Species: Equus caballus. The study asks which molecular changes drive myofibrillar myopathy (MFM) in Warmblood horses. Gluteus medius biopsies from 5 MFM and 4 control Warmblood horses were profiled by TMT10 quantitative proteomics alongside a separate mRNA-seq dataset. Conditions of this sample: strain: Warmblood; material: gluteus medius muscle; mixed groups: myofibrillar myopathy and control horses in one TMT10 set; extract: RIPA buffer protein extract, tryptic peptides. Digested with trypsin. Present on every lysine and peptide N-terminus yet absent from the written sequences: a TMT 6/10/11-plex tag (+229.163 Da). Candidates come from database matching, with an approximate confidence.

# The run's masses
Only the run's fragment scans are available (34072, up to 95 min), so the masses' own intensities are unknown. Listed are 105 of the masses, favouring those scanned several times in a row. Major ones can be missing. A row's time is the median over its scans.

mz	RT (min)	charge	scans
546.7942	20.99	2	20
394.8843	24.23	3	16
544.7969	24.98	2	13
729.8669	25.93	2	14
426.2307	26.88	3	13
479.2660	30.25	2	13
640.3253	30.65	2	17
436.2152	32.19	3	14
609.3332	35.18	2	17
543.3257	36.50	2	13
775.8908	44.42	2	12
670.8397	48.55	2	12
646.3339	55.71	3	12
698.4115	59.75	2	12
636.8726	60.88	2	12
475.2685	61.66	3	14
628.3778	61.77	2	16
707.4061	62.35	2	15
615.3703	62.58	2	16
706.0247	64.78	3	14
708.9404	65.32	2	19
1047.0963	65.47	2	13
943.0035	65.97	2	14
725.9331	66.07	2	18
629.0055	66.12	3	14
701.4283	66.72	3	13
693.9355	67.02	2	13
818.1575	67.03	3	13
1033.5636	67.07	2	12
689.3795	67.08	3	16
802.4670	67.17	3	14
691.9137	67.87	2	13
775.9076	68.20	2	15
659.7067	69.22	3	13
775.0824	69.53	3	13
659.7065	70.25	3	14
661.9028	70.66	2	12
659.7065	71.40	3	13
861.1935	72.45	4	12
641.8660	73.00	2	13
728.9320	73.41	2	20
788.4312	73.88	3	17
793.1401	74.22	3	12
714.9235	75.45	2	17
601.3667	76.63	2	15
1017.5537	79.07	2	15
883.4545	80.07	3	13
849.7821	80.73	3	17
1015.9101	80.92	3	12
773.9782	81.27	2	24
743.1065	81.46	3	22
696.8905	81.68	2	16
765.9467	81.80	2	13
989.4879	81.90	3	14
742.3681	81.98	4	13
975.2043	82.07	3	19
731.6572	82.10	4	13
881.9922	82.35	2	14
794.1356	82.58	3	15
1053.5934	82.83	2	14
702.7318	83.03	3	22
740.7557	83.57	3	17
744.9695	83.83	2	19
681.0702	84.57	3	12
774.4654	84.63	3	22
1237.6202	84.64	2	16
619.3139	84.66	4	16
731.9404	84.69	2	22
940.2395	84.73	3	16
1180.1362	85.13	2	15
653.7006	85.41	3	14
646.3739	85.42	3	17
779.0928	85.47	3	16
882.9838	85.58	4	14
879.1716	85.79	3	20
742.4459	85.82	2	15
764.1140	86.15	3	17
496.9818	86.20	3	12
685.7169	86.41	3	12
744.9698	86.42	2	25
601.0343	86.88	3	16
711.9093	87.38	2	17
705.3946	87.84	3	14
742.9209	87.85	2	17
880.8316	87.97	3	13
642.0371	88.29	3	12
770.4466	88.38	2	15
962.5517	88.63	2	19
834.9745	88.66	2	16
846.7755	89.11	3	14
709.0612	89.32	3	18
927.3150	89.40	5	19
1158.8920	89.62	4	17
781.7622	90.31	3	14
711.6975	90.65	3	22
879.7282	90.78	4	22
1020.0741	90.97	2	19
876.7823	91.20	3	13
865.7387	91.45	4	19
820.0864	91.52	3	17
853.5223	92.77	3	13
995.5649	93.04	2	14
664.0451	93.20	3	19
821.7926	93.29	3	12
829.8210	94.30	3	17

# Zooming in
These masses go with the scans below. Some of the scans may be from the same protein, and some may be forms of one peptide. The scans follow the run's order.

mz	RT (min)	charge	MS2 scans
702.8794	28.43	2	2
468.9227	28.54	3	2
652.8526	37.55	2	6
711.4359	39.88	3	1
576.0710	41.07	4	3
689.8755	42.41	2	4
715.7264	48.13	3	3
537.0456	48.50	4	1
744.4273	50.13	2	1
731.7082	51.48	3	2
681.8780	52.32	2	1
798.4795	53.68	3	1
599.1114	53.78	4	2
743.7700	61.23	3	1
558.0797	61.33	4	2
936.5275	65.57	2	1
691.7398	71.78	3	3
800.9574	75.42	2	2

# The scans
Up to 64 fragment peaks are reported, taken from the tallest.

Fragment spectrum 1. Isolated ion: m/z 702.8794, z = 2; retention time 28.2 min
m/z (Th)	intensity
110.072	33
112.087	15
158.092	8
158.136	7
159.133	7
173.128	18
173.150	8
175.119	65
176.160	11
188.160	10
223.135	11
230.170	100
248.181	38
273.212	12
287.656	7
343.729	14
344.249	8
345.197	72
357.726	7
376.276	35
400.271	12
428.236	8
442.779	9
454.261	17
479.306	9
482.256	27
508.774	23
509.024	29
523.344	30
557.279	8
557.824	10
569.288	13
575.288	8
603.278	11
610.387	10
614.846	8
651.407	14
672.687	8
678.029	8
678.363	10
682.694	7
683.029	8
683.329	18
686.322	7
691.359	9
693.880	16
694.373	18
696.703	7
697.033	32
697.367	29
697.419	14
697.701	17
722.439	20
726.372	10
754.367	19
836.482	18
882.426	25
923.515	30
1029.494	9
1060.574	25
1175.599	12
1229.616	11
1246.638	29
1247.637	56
Possible peptides:
1. DHSNAQFK - 99%
Explained peaks:
110.072 immonium H
230.170 whole tag
345.197 b1
376.276 y1
454.261 a2
482.256 b2
523.344 y2
569.288 b3
651.407 y3
683.329 b4
693.880 prec-H2O^2
694.373 prec-NH3^2
722.439 y4
726.372 a5
754.367 b5
836.482 y5
882.426 b6
923.515 y6
1029.494 b7
1060.574 y7

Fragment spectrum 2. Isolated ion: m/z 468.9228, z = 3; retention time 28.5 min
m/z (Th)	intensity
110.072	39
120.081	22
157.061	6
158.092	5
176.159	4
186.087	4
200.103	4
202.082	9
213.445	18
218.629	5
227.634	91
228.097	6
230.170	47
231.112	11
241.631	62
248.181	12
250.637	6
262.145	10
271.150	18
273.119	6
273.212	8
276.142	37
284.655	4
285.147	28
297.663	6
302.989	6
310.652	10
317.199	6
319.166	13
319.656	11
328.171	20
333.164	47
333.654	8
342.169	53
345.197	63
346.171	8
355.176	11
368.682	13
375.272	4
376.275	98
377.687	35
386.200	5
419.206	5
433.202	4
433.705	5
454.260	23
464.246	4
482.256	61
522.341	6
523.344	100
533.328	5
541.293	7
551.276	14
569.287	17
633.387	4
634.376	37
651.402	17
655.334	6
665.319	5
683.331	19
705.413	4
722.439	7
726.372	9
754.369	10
The same neutral mass as scan 1, at another charge and at about the same time. Shared peaks include that scan's b2, b3, b4, b5, y1, y2, y3 and y4.
Possible peptides:
1. DHSNAQFK - 99%
Explained peaks:
110.072 immonium H
120.081 immonium F
158.092 int NA-CO
186.087 int NA
200.103 int AQ
202.082 int SN
230.170 whole tag
241.631 b2^2
273.119 int SNA
276.142 b3-H2O^2
285.147 b3^2
317.199 a1
333.164 b4-H2O^2
333.654 b4-NH3^2
342.169 b4^2
345.197 b1
368.682 b5-H2O^2
376.275 y1
377.687 b5^2
433.202 b6-NH3^2
433.705 b6-NH3^2+i
454.260 a2
464.246 b2-H2O
482.256 b2
523.344 y2
541.293 a3
551.276 b3-H2O
569.287 b3
633.387 y3-H2O
634.376 y3-NH3
651.402 y3
655.334 a4
665.319 b4-H2O
683.331 b4
705.413 y4-NH3
722.439 y4
726.372 a5
754.369 b5

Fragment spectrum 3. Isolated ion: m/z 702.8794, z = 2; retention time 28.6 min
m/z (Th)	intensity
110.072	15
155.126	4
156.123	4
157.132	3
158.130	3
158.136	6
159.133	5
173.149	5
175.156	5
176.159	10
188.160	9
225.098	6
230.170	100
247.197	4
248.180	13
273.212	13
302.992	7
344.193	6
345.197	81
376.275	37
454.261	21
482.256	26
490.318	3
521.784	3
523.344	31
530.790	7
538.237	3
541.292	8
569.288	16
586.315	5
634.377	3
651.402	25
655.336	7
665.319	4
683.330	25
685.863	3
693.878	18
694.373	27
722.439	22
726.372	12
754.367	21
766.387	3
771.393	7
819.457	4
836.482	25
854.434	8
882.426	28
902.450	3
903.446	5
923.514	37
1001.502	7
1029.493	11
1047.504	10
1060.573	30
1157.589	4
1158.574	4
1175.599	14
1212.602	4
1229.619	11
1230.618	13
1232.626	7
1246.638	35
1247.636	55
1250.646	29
Same precursor as scan 1 and at about the same time. Shared peaks include that scan's b7, y1, y2, y3, y4, y5, y6 and y7.
Possible peptides:
1. DHSNAQFK - 99%
Explained peaks:
110.072 immonium H
225.098 int HS
230.170 whole tag
345.197 b1
376.275 y1
454.261 a2
482.256 b2
521.784 y7-H2O^2
523.344 y2
530.790 y7^2
541.292 a3
569.288 b3
634.377 y3-NH3
651.402 y3
655.336 a4
665.319 b4-H2O
683.330 b4
693.878 prec-H2O^2
694.373 prec-NH3^2
722.439 y4
726.372 a5
754.367 b5
819.457 y5-NH3
836.482 y5
854.434 a6
882.426 b6
923.514 y6
1001.502 a7
1029.493 b7
1060.573 y7

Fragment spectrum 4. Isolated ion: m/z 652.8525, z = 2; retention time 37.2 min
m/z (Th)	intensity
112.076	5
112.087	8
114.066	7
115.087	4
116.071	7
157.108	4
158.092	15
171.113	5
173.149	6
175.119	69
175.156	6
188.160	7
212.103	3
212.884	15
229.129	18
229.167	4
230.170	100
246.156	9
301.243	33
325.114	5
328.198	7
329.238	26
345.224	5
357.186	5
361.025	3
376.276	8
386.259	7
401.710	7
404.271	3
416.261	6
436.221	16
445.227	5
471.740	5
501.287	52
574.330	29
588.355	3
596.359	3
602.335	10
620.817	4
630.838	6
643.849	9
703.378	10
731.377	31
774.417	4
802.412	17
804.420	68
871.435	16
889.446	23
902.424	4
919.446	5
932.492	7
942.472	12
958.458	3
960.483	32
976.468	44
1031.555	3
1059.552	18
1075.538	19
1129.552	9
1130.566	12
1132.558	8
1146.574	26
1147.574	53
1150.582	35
Possible peptides:
1. VGDTEASAVAR - 99%
Explained peaks:
112.087 immonium R-NH3
157.108 y1-H2O
158.092 y1-NH3
171.113 int AV
175.119 y1
229.129 y2-NH3
230.170 whole tag
246.156 y2
301.243 a1
328.198 y3-NH3
329.238 b1
345.224 y3
386.259 b2
416.261 y4
501.287 b3
574.330 y6
602.335 b4
643.849 prec-H2O^2
703.378 y7
731.377 b5
774.417 a6
802.412 b6
804.420 y8
871.435 b7-H2O
889.446 b7
902.424 y9-NH3
919.446 y9
932.492 a8
942.472 b8-H2O
958.458 y10-H2O
960.483 b8
976.468 y10
1031.555 a9
1059.552 b9

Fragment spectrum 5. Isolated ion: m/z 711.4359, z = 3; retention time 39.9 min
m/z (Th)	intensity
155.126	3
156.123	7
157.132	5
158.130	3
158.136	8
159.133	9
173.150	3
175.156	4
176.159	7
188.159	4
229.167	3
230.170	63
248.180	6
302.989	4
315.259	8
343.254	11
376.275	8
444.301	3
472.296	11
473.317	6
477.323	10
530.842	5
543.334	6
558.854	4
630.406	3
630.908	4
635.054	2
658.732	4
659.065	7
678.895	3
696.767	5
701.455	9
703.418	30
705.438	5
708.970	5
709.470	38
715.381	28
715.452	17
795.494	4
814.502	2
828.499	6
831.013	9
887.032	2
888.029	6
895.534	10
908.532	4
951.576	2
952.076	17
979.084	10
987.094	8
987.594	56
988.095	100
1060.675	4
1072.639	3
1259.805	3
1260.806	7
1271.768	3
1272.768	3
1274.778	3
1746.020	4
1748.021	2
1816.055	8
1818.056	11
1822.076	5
Possible peptides:
1. LEAGDKKPETK - 99%
Explained peaks:
230.170 whole tag
315.259 a1
343.254 b1
376.275 y1
444.301 a2
472.296 b2
477.323 y2
530.842 y5^2
543.334 b3
703.418 y4
705.438 prec-H2O^3
709.470 y6^2
715.381 b5
715.452 b7^2
795.494 y8^2
828.499 b9^2
831.013 y9^2
895.534 y10^2
1060.675 y5
1072.639 b6

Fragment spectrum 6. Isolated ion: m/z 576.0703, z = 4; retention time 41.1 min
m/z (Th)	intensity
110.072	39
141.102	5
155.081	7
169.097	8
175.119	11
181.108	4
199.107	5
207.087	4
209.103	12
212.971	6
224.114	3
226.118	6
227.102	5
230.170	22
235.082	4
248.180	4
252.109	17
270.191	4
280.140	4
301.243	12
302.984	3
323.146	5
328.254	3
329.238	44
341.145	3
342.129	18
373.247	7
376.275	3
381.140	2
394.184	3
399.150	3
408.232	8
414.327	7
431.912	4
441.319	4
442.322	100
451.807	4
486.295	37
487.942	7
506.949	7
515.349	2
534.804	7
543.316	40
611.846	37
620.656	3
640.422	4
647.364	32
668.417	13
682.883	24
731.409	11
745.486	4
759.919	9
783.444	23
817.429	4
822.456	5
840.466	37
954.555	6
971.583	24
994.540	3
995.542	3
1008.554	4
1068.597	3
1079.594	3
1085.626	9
Possible peptides:
1. VIPEDGPAAHNPENVKR - 99%
Explained peaks:
110.072 immonium H
141.102 int PA-CO
155.081 int GP
169.097 int PA
175.119 y1
181.108 int AH-CO
199.107 int PE-CO
209.103 int AH
224.114 int HN-CO
226.118 int GPA
227.102 int PE
230.170 whole tag
252.109 int HN
280.140 int AAH
301.243 a1
323.146 int AHN
329.238 b1
341.145 int NPE
342.129 int PED
373.247 y4^2
394.184 int AAHN
399.150 int PEDG
408.232 y8^3
414.327 a2
431.912 y9^3
442.322 b2
486.295 y6^2
487.942 y11^3
506.949 y12^3
515.349 y2-NH3
534.804 y7-NH3^2
543.316 y7^2
611.846 y8^2
620.656 y15^3
640.422 a4
647.364 y9^2
668.417 b4
682.883 y10^2
731.409 y11^2
745.486 y4
759.919 y12^2
783.444 b5
817.429 y13^2
822.456 b6-H2O
840.466 b6
954.555 y6-NH3
971.583 y6
1008.554 b8
1068.597 y7-NH3
1079.594 b9
1085.626 y7

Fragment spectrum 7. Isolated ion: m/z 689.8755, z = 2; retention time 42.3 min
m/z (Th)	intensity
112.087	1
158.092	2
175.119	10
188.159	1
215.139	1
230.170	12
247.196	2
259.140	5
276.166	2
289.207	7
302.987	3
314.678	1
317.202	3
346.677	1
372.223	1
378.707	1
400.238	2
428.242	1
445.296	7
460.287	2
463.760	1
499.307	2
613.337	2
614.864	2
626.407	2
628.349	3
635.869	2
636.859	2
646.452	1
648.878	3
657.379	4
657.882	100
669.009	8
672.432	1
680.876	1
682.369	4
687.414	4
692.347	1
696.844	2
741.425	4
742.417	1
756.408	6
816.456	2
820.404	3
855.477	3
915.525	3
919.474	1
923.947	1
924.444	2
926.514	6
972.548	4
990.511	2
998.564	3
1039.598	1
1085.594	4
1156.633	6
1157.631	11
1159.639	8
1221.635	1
Possible peptides:
1. SM(ox)VEQVAITR - 99%
Explained peaks:
112.087 immonium R-NH3
158.092 y1-NH3
175.119 y1
230.170 whole tag
259.140 y2-NH3
276.166 y2
289.207 a1
317.202 b1
372.223 y3-NH3
400.238 b2-CH4SO
460.287 y4
499.307 b3-CH4SO
628.349 b4-CH4SO
657.882 prec-CH4SO^2
680.876 prec-H2O^2
687.414 y6
692.347 b4
756.408 b5-CH4SO
816.456 y7
820.404 b5
855.477 b6-CH4SO
915.525 y8
919.474 b6
926.514 b7-CH4SO
990.511 b7
998.564 y9-CH4SO
1039.598 b8-CH4SO
1085.594 b8-H2O

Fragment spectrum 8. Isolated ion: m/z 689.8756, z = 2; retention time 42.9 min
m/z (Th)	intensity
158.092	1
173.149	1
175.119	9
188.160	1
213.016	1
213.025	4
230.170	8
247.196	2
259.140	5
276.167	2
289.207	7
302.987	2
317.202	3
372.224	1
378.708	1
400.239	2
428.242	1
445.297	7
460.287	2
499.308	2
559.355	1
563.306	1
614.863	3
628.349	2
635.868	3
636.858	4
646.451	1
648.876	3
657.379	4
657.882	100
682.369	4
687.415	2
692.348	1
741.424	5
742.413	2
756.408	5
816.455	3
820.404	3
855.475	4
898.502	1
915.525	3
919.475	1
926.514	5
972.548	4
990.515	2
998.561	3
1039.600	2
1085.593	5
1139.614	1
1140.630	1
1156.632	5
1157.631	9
The same precursor as scan 7. Recurring here: that scan's b6, b7, y1, y2, y4, y6, y7 and y8.
Possible peptides:
1. SM(ox)VEQVAITR - 99%
Explained peaks:
158.092 y1-NH3
175.119 y1
230.170 whole tag
259.140 y2-NH3
276.167 y2
289.207 a1
317.202 b1
372.224 y3-NH3
400.239 b2-CH4SO
460.287 y4
499.308 b3-CH4SO
559.355 y5
563.306 b3
628.349 b4-CH4SO
657.882 prec-CH4SO^2
687.415 y6
692.348 b4
756.408 b5-CH4SO
816.455 y7
820.404 b5
855.475 b6-CH4SO
898.502 y8-NH3
915.525 y8
919.475 b6
926.514 b7-CH4SO
990.515 b7
998.561 y9-CH4SO
1039.600 b8-CH4SO
1085.593 b8-H2O

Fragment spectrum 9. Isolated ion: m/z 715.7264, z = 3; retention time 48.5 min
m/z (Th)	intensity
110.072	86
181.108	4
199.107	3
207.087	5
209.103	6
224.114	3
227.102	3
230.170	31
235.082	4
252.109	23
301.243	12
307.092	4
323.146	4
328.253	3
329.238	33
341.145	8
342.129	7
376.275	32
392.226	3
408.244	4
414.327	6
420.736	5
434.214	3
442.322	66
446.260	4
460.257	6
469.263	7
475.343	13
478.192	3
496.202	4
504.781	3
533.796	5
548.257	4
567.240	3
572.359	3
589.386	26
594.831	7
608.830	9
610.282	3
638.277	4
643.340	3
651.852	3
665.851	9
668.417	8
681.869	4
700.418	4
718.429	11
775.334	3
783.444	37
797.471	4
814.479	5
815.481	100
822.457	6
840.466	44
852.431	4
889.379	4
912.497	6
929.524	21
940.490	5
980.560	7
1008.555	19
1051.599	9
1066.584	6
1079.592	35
Against scan 6, the neutral mass is about 156.09 Da lighter. The peaks in common include that scan's b1, b2, b4, b5, b6, b8 and b9. Moved by the same mass, divided by the ion's charge: scan 6's y4 to 589.386 (y3 here), y6 to 815.481 (y5 here), y6^2 to 408.244 (y5^2 here), y7 to 929.524 (y6 here), y8^2 to 533.796 (y7^2 here).
Possible peptides:
1. VIPEDGPAAHNPENVK - 99%
Explained peaks:
110.072 immonium H
181.108 int AH-CO
199.107 int PE-CO
209.103 int AH
224.114 int HN-CO
227.102 int PE
230.170 whole tag
252.109 int HN
301.243 a1
323.146 int AHN
329.238 b1
341.145 int NPE
342.129 int PED
376.275 y1
408.244 y5^2
414.327 a2
442.322 b2
475.343 y2
496.202 int PEDGP
533.796 y7^2
567.240 int PEDGPA
572.359 y3-NH3
589.386 y3
608.830 b10^2
665.851 b11^2
668.417 b4
681.869 y11^2
700.418 y4-H2O
718.429 y4
783.444 b5
797.471 y5-H2O
815.481 y5
822.457 b6-H2O
840.466 b6
852.431 y14^2
912.497 y6-NH3
929.524 y6
980.560 a8
1008.555 b8
1051.599 a9
1066.584 y7
1079.592 b9

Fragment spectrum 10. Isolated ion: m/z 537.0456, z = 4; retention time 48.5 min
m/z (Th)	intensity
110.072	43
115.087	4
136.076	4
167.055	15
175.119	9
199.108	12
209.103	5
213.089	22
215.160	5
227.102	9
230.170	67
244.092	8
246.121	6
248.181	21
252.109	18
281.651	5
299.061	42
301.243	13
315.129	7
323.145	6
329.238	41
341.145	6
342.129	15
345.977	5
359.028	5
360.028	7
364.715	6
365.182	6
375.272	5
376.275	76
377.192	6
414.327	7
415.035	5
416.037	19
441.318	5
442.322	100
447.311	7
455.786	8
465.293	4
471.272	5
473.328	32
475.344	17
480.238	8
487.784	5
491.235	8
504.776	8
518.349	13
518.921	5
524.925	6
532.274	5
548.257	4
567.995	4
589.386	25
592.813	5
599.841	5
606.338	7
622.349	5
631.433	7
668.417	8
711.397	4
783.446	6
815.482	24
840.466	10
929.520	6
Same neutral mass as scan 9, at another charge and at about the same time. Recurring here: scan 9's b4, b5, b6, y1, y2, y3, y5 and y6.
Possible peptides:
1. VIPEDGPAAHNPENVK - 99%
Explained peaks:
110.072 immonium H
199.108 int PE-CO
209.103 int AH
227.102 int PE
230.170 whole tag
244.092 int EN
252.109 int HN
301.243 a1
323.145 int AHN
329.238 b1
341.145 int NPE
342.129 int PED
376.275 y1
377.192 int PAAH
414.327 a2
442.322 b2
475.344 y2
491.235 int PAAHN
589.386 y3
668.417 b4
783.446 b5
815.482 y5
840.466 b6
929.520 y6

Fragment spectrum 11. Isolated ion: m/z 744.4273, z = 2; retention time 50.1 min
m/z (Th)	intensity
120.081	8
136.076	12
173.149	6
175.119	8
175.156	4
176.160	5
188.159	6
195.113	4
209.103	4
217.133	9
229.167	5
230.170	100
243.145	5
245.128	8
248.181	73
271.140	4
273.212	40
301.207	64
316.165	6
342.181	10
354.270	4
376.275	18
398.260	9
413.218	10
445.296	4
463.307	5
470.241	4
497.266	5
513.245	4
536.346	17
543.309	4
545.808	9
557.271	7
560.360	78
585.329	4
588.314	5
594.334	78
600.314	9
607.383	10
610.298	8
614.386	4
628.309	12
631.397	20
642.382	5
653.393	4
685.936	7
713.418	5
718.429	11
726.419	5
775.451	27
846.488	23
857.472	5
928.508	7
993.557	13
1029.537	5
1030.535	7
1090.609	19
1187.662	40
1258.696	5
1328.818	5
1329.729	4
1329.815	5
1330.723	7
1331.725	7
Possible peptides:
1. APPFAGSAPSK - 99%
Explained peaks:
120.081 immonium F
195.113 int PP
217.133 int PF-CO
230.170 whole tag
245.128 int PF
273.212 a1
301.207 b1
316.165 int PFA
342.181 int PPF
376.275 y1
398.260 b2
413.218 int PPFA
445.296 y2-H2O
463.307 y2
470.241 int PPFAG
545.808 y9^2
557.271 int PPFAGS
560.360 y3
585.329 y10-H2O^2
594.334 y10^2
614.386 a4
631.397 y4
642.382 b4
713.418 b5
718.429 y5
775.451 y6
846.488 y7
857.472 b7
928.508 b8
993.557 y8
1090.609 y9
1187.662 y10

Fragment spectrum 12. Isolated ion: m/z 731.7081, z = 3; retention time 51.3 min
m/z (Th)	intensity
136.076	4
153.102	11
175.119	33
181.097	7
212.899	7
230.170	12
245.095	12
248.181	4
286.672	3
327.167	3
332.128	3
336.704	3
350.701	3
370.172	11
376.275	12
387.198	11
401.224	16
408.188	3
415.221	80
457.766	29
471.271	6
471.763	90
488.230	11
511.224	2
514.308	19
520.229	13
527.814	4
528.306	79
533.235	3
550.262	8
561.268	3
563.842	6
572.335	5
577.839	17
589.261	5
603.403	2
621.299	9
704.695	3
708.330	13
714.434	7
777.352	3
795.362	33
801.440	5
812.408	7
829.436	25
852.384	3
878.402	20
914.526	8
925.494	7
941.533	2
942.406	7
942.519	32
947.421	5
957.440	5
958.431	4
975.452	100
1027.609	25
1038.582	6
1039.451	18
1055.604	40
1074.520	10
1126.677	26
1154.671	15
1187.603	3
Possible peptides:
1. RGEQELLVPM(ox)SSAYPDR - 99%
Explained peaks:
136.076 immonium Y
175.119 y1
230.170 whole tag
245.095 int PM(ox)
286.672 b3^2
332.128 int PM(ox)S
350.701 b4^2
370.172 y3-NH3
387.198 y3
415.221 b5^2
471.763 b6^2
488.230 y9-CH4SO^2
511.224 y9-H2O^2
520.229 y9^2
528.306 b7^2
533.235 y4-NH3
550.262 y4
572.335 b3
577.839 b8^2
621.299 y5
708.330 y6
777.352 y7-H2O
795.362 y7
801.440 a5
812.408 b5-NH3
829.436 b5
878.402 y8-CH4SO
914.526 a6
925.494 b6-NH3
942.406 y8
942.519 b6
975.452 y9-CH4SO
1027.609 a7
1038.582 b7-NH3
1039.451 y9
1055.604 b7
1074.520 y10-CH4SO
1126.677 a8
1154.671 b8
1187.603 y11-CH4SO

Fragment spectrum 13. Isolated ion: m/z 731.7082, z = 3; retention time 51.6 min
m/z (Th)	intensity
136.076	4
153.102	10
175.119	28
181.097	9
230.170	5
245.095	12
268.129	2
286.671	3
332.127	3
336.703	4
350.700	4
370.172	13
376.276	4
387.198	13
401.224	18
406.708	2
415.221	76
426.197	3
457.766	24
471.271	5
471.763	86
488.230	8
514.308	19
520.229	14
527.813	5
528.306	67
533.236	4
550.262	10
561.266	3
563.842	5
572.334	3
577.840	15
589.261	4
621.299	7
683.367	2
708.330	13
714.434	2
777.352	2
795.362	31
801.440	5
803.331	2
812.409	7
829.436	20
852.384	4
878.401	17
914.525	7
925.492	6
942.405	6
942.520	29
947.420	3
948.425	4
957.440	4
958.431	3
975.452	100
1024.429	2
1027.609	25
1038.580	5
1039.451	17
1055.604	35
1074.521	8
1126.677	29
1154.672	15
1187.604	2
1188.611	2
Same precursor as scan 12 and at about the same time. Shared peaks include that scan's y3, y4, y5, y6, y7, y8, y9 and y9^2.
Possible peptides:
1. RGEQELLVPM(ox)SSAYPDR - 99%
Explained peaks:
136.076 immonium Y
175.119 y1
230.170 whole tag
245.095 int PM(ox)
286.671 b3^2
332.127 int PM(ox)S
350.700 b4^2
370.172 y3-NH3
387.198 y3
406.708 b5-NH3^2
415.221 b5^2
471.763 b6^2
488.230 y9-CH4SO^2
520.229 y9^2
528.306 b7^2
533.236 y4-NH3
550.262 y4
572.334 b3
577.840 b8^2
621.299 y5
683.367 b4-NH3
708.330 y6
777.352 y7-H2O
795.362 y7
801.440 a5
812.409 b5-NH3
829.436 b5
878.401 y8-CH4SO
914.525 a6
925.492 b6-NH3
942.405 y8
942.520 b6
975.452 y9-CH4SO
1027.609 a7
1038.580 b7-NH3
1039.451 y9
1055.604 b7
1074.521 y10-CH4SO
1126.677 a8
1154.672 b8
1187.604 y11-CH4SO
1188.611 y11-CH4SO+i

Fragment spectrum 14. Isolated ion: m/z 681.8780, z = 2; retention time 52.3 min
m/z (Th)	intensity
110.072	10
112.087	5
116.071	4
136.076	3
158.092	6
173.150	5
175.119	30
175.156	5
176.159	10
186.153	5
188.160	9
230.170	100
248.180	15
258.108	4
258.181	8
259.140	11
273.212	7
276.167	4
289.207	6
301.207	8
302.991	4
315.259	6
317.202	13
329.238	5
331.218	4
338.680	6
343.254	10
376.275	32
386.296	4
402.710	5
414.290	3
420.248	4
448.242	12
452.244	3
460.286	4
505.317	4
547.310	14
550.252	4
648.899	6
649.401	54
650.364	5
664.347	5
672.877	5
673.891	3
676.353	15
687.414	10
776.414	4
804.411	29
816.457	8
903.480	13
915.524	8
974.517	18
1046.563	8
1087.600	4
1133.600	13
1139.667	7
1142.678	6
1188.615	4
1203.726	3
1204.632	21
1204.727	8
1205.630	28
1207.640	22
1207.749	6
Compared with scan 7, this peptide measures about 15.99 Da lighter. The peaks in common include that scan's b1, y1, y2, y4, y6, y7 and y8. Moved by the same mass: that scan's b4 to 676.353, b5 to 804.411, b6 to 903.480, b7 to 974.517.
Possible peptides:
1. SMVEQVAITR - 99%
Explained peaks:
112.087 immonium R-NH3
158.092 y1-NH3
175.119 y1
230.170 whole tag
259.140 y2-NH3
276.167 y2
289.207 a1
317.202 b1
420.248 a2
448.242 b2
460.286 y4
547.310 b3
672.877 prec-H2O^2
676.353 b4
687.414 y6
776.414 a5
804.411 b5
816.457 y7
903.480 b6
915.524 y8
974.517 b7
1046.563 y9
1087.600 b8

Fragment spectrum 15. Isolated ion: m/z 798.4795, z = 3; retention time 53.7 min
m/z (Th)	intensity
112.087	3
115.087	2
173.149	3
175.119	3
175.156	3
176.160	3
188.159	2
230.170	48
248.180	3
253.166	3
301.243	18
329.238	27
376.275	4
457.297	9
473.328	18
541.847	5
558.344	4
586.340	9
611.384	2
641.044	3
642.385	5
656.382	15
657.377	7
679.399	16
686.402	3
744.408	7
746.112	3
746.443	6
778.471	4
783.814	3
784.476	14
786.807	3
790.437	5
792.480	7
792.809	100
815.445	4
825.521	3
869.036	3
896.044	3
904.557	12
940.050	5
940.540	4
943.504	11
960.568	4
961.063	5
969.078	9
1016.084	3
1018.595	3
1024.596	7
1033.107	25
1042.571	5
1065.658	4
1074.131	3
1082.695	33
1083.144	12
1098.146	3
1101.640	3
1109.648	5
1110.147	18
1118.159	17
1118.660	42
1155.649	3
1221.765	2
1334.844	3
Possible peptides:
1. VQEASAQVLRPGVSLRPK - 99%
Explained peaks:
112.087 immonium R-NH3
230.170 whole tag
301.243 a1
329.238 b1
376.275 y1
457.297 b2
473.328 y2
541.847 y8^2
558.344 a3
586.340 b3
611.384 y9-NH3^2
656.382 b10^2
657.377 b4
744.408 b5
792.480 prec-H2O^3
792.809 prec-NH3^3
815.445 b6
825.521 y13^2
869.036 y14^2
896.044 y15-NH3^2
904.557 y15^2
943.504 b7
960.568 y16-NH3^2
961.063 b16^2
969.078 y16^2
1024.596 y17-NH3^2
1033.107 y17^2
1042.571 b8
1065.658 y8-NH3
1082.695 y8
1155.649 b9
1221.765 y9-NH3
1334.844 y10-NH3

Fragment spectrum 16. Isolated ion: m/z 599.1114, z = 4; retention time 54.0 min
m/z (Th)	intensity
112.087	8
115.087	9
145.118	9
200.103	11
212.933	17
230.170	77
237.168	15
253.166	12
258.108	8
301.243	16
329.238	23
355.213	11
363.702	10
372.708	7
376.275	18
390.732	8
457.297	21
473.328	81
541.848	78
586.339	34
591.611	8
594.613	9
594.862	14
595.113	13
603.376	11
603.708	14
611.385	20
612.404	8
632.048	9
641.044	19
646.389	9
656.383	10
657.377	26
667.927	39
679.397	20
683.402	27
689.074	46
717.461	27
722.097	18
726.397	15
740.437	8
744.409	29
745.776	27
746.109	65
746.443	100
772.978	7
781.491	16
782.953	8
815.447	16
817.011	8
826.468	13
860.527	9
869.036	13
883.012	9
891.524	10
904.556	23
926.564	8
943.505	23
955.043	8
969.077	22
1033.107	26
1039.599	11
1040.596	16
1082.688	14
The same neutral mass as scan 15, in a different charge state and at about the same time. Recurring here: scan 15's y1, y2, y8, y8^2, y14^2, y15^2, y16^2 and y17^2.
Possible peptides:
1. VQEASAQVLRPGVSLRPK - 99%
Explained peaks:
112.087 immonium R-NH3
200.103 int AQ
230.170 whole tag
237.168 y2^2
258.108 int QE
301.243 a1
329.238 b1
376.275 y1
457.297 b2
473.328 y2
541.848 y8^2
586.339 b3
594.613 prec-H2O^4
594.862 prec-NH3^4
595.113 prec-NH3^4+i
603.376 y15^3
603.708 y15^3+i
611.385 y9-NH3^2
612.404 y3-NH3
641.044 b16^3
646.389 y16^3
656.383 b10^2
657.377 b4
667.927 y10-NH3^2
689.074 y17^3
717.461 y11-NH3^2
726.397 b5-H2O
744.409 b5
781.491 y12-NH3^2
782.953 b13^2
815.447 b6
817.011 y13-NH3^2
826.468 b14^2
860.527 y14-NH3^2
869.036 y14^2
883.012 b15^2
904.556 y15^2
943.505 b7
969.077 y16^2
1033.107 y17^2
1082.688 y8

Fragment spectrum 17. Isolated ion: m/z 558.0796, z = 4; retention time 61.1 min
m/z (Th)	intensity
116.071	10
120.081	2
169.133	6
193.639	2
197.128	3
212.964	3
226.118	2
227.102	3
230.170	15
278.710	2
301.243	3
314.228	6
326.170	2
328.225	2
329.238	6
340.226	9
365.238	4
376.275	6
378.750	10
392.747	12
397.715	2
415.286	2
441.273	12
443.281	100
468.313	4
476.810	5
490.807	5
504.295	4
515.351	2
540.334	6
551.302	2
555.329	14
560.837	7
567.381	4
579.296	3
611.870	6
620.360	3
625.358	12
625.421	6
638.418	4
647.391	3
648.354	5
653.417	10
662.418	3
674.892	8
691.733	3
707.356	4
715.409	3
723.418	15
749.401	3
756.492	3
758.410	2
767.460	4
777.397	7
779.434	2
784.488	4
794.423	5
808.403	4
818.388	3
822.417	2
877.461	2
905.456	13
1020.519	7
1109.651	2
Possible peptides:
1. RVVAEPVELAQEFRK - 99%
Explained peaks:
120.081 immonium F
193.639 b1^2
230.170 whole tag
326.170 int EPV
328.225 b4^2
340.226 y3^2
376.275 y1
392.747 b5^2
441.273 b6^2
468.313 b2-NH3
490.807 b7^2
504.295 y6^2
515.351 y2-NH3
555.329 b8^2
560.837 y7^2
567.381 b3-NH3
611.870 b9^2
625.358 y8^2
638.418 b4-NH3
647.391 b10^2
662.418 y3-NH3
674.892 y9^2
723.418 y10^2
756.492 a5
767.460 b5-NH3
784.488 b5
1109.651 b8

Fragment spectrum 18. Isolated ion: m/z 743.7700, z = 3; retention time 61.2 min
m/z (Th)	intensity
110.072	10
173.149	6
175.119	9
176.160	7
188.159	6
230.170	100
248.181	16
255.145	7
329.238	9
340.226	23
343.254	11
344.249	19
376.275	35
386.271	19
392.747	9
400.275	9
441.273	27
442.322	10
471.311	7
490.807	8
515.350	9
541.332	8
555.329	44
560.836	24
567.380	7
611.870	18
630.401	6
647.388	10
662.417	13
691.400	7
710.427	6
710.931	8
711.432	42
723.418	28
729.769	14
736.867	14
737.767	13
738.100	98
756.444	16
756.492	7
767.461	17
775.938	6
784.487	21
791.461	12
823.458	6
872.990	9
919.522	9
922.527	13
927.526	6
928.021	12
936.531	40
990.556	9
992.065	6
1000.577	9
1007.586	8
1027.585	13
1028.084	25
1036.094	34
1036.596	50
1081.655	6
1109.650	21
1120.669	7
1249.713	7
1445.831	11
The same neutral mass as scan 17, at another charge and at about the same time. Shared peaks include that scan's b8, b8^2, b9^2, b10^2, y1, y3^2, y7^2 and y10^2.
Possible peptides:
1. RVVAEPVELAQEFRK - 99%
Explained peaks:
230.170 whole tag
340.226 y3^2
376.275 y1
386.271 b1
392.747 b5^2
441.273 b6^2
490.807 b7^2
515.350 y2-NH3
555.329 b8^2
560.836 y7^2
567.380 b3-NH3
611.870 b9^2
647.388 b10^2
662.417 y3-NH3
723.418 y10^2
737.767 prec-H2O^3
738.100 prec-NH3^3
756.492 a5
767.461 b5-NH3
775.938 b12^2
784.487 b5
791.461 y4-NH3
823.458 y12^2
872.990 y13^2
919.522 y5-NH3
922.527 y14^2
927.526 b14^2
928.021 b14^2+i
990.556 y6-NH3
1007.586 y6
1081.655 a8
1109.650 b8
1120.669 y7
1249.713 y8
1445.831 y10

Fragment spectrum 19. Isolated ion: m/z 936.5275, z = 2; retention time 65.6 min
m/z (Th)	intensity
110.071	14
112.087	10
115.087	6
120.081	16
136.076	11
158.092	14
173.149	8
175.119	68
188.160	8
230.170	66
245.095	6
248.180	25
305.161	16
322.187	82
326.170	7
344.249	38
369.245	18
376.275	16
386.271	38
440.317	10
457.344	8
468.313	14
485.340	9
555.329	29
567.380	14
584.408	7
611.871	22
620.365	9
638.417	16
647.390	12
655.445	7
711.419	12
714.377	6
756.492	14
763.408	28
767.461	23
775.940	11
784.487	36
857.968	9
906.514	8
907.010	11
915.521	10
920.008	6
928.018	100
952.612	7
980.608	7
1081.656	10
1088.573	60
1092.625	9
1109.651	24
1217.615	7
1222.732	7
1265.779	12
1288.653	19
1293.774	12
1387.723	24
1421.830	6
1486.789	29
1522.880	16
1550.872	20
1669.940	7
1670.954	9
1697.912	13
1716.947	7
Against scan 18, this peptide measures about 357.25 Da lighter. Shared peaks include scan 18's b1, b5, b8, b8^2, b9^2, b10^2 and b12^2. Moved by the same mass: scan 18's y7 to 763.408 (y6 here), y10 to 1088.573 (y9 here).
Possible peptides:
1. RVVAEPVELAQEFR - 99%
Explained peaks:
112.087 immonium R-NH3
120.081 immonium F
158.092 y1-NH3
175.119 y1
230.170 whole tag
305.161 y2-NH3
322.187 y2
326.170 int EPV
386.271 b1
457.344 a2
468.313 b2-NH3
485.340 b2
555.329 b8^2
567.380 b3-NH3
584.408 b3
611.871 b9^2
638.417 b4-NH3
647.390 b10^2
655.445 b4
711.419 b11^2
756.492 a5
763.408 y6
767.461 b5-NH3
775.940 b12^2
784.487 b5
928.018 prec-NH3^2
952.612 a7
980.608 b7
1081.656 a8
1088.573 y9
1092.625 b8-NH3
1109.651 b8
1217.615 y10
1222.732 b9
1265.779 a10
1288.653 y11
1293.774 b10
1387.723 y12
1421.830 b11
1486.789 y13
1522.880 a12
1550.872 b12

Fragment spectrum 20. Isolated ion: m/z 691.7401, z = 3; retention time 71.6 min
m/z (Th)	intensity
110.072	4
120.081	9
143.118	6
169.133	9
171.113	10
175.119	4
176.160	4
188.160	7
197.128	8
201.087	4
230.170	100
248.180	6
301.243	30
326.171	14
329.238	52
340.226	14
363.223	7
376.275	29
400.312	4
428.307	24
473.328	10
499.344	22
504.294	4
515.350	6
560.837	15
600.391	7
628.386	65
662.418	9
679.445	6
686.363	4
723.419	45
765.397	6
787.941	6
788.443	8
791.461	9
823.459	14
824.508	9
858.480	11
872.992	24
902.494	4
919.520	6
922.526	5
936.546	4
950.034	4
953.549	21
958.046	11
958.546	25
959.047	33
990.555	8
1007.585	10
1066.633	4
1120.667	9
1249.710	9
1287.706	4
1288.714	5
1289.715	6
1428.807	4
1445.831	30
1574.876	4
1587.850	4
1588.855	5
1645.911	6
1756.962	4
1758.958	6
Relative to scan 18, this peptide measures about 156.09 Da lighter. Recurring here: that scan's y6, y7, y7^2, y8, y10, y10^2, y12^2 and y13^2. Moved by the same mass: scan 18's b5 to 628.386 (b4 here), b8 to 953.549 (b7 here).
Possible peptides:
1. VVAEPVELAQEFRK - 99%
Explained peaks:
120.081 immonium F
143.118 int VA-CO
169.133 int PV-CO
171.113 int VA
197.128 int PV
201.087 int AE
230.170 whole tag
301.243 a1
326.171 int EPV
329.238 b1
340.226 y3^2
376.275 y1
400.312 a2
428.307 b2
499.344 b3
504.294 y6^2
515.350 y2-NH3
560.837 y7^2
600.391 a4
628.386 b4
662.418 y3-NH3
679.445 y3
723.419 y10^2
787.941 y11^2
788.443 y11^2+i
791.461 y4-NH3
823.459 y12^2
824.508 b6
872.992 y13^2
919.520 y5-NH3
936.546 y5
953.549 b7
990.555 y6-NH3
1007.585 y6
1066.633 b8
1120.667 y7
1249.710 y8
1428.807 y10-NH3
1445.831 y10
1574.876 y11
1645.911 y12

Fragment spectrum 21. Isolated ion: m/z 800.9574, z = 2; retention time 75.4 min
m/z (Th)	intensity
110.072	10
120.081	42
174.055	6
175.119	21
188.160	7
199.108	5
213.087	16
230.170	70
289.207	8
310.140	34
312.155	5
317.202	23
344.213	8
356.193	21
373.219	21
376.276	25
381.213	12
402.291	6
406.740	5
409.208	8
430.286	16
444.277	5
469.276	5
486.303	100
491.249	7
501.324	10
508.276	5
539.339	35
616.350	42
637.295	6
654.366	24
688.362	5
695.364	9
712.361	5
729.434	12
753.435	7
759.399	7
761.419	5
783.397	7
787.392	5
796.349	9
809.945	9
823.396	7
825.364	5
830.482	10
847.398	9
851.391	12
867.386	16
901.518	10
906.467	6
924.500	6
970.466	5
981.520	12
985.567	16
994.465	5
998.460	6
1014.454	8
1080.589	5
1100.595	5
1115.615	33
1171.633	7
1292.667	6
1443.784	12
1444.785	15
Possible peptides:
1. SLADLTAVDIPTR - 99%
Explained peaks:
175.119 y1
199.108 int PT
230.170 whole tag
289.207 a1
317.202 b1
356.193 y3-NH3
373.219 y3
402.291 a2
430.286 b2
469.276 y4-NH3
486.303 y4
501.324 b3
616.350 b4
729.434 b5
830.482 b6
901.518 b7
985.567 y9
1100.595 y10
1115.615 b9
1171.633 y11

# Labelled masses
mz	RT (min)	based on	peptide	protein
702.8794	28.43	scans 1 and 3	DHSNAQFK	NDUFS3
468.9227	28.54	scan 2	DHSNAQFK	NDUFS3
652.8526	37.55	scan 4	VGDTEASAVAR	A1BG
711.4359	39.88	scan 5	LEAGDKKPETK	NDUFS3
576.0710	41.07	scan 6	VIPEDGPAAHNPENVKR	OGDH
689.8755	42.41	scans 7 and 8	SM(ox)VEQVAITR	OGDH
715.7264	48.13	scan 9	VIPEDGPAAHNPENVK	OGDH
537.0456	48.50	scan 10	VIPEDGPAAHNPENVK	OGDH
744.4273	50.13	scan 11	APPFAGSAPSK	A1BG
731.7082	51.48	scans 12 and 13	RGEQELLVPM(ox)SSAYPDR	A1BG
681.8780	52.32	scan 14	SMVEQVAITR	OGDH
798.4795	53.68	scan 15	VQEASAQVLRPGVSLRPK	A1BG
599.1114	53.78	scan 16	VQEASAQVLRPGVSLRPK	A1BG
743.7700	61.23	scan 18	RVVAEPVELAQEFRK	NDUFS3
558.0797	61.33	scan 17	RVVAEPVELAQEFRK	NDUFS3
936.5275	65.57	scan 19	RVVAEPVELAQEFR	NDUFS3
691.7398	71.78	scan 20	VVAEPVELAQEFRK	NDUFS3
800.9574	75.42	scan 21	SLADLTAVDIPTR	NDUFS3

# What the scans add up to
- Scans 1, 2, 3, 5, 17, 18, 19, 20 and 21: 6 peptides of NADH dehydrogenase [ubiquinone] iron-sulfur protein 3, mitochondrial (NDUFS3, A0A5F5PRK6). These scans cover residues 202-222, 318-332 and 354-364 of its 364 residues.
- Scans 4, 11, 12, 13, 15 and 16: 4 peptides of Alpha-1-B glycoprotein (A1BG, F6VJR6). These scans cover residues 217-234, 248-264, 390-400 and 447-457 of its 506 residues.
- Scans 6, 7, 8, 9, 10 and 14: 3 peptides of 2-oxoglutarate dehydrogenase complex component E1 (OGDH, F6WSE2). These scans cover residues 913-929 and 949-958 of its 1052 residues.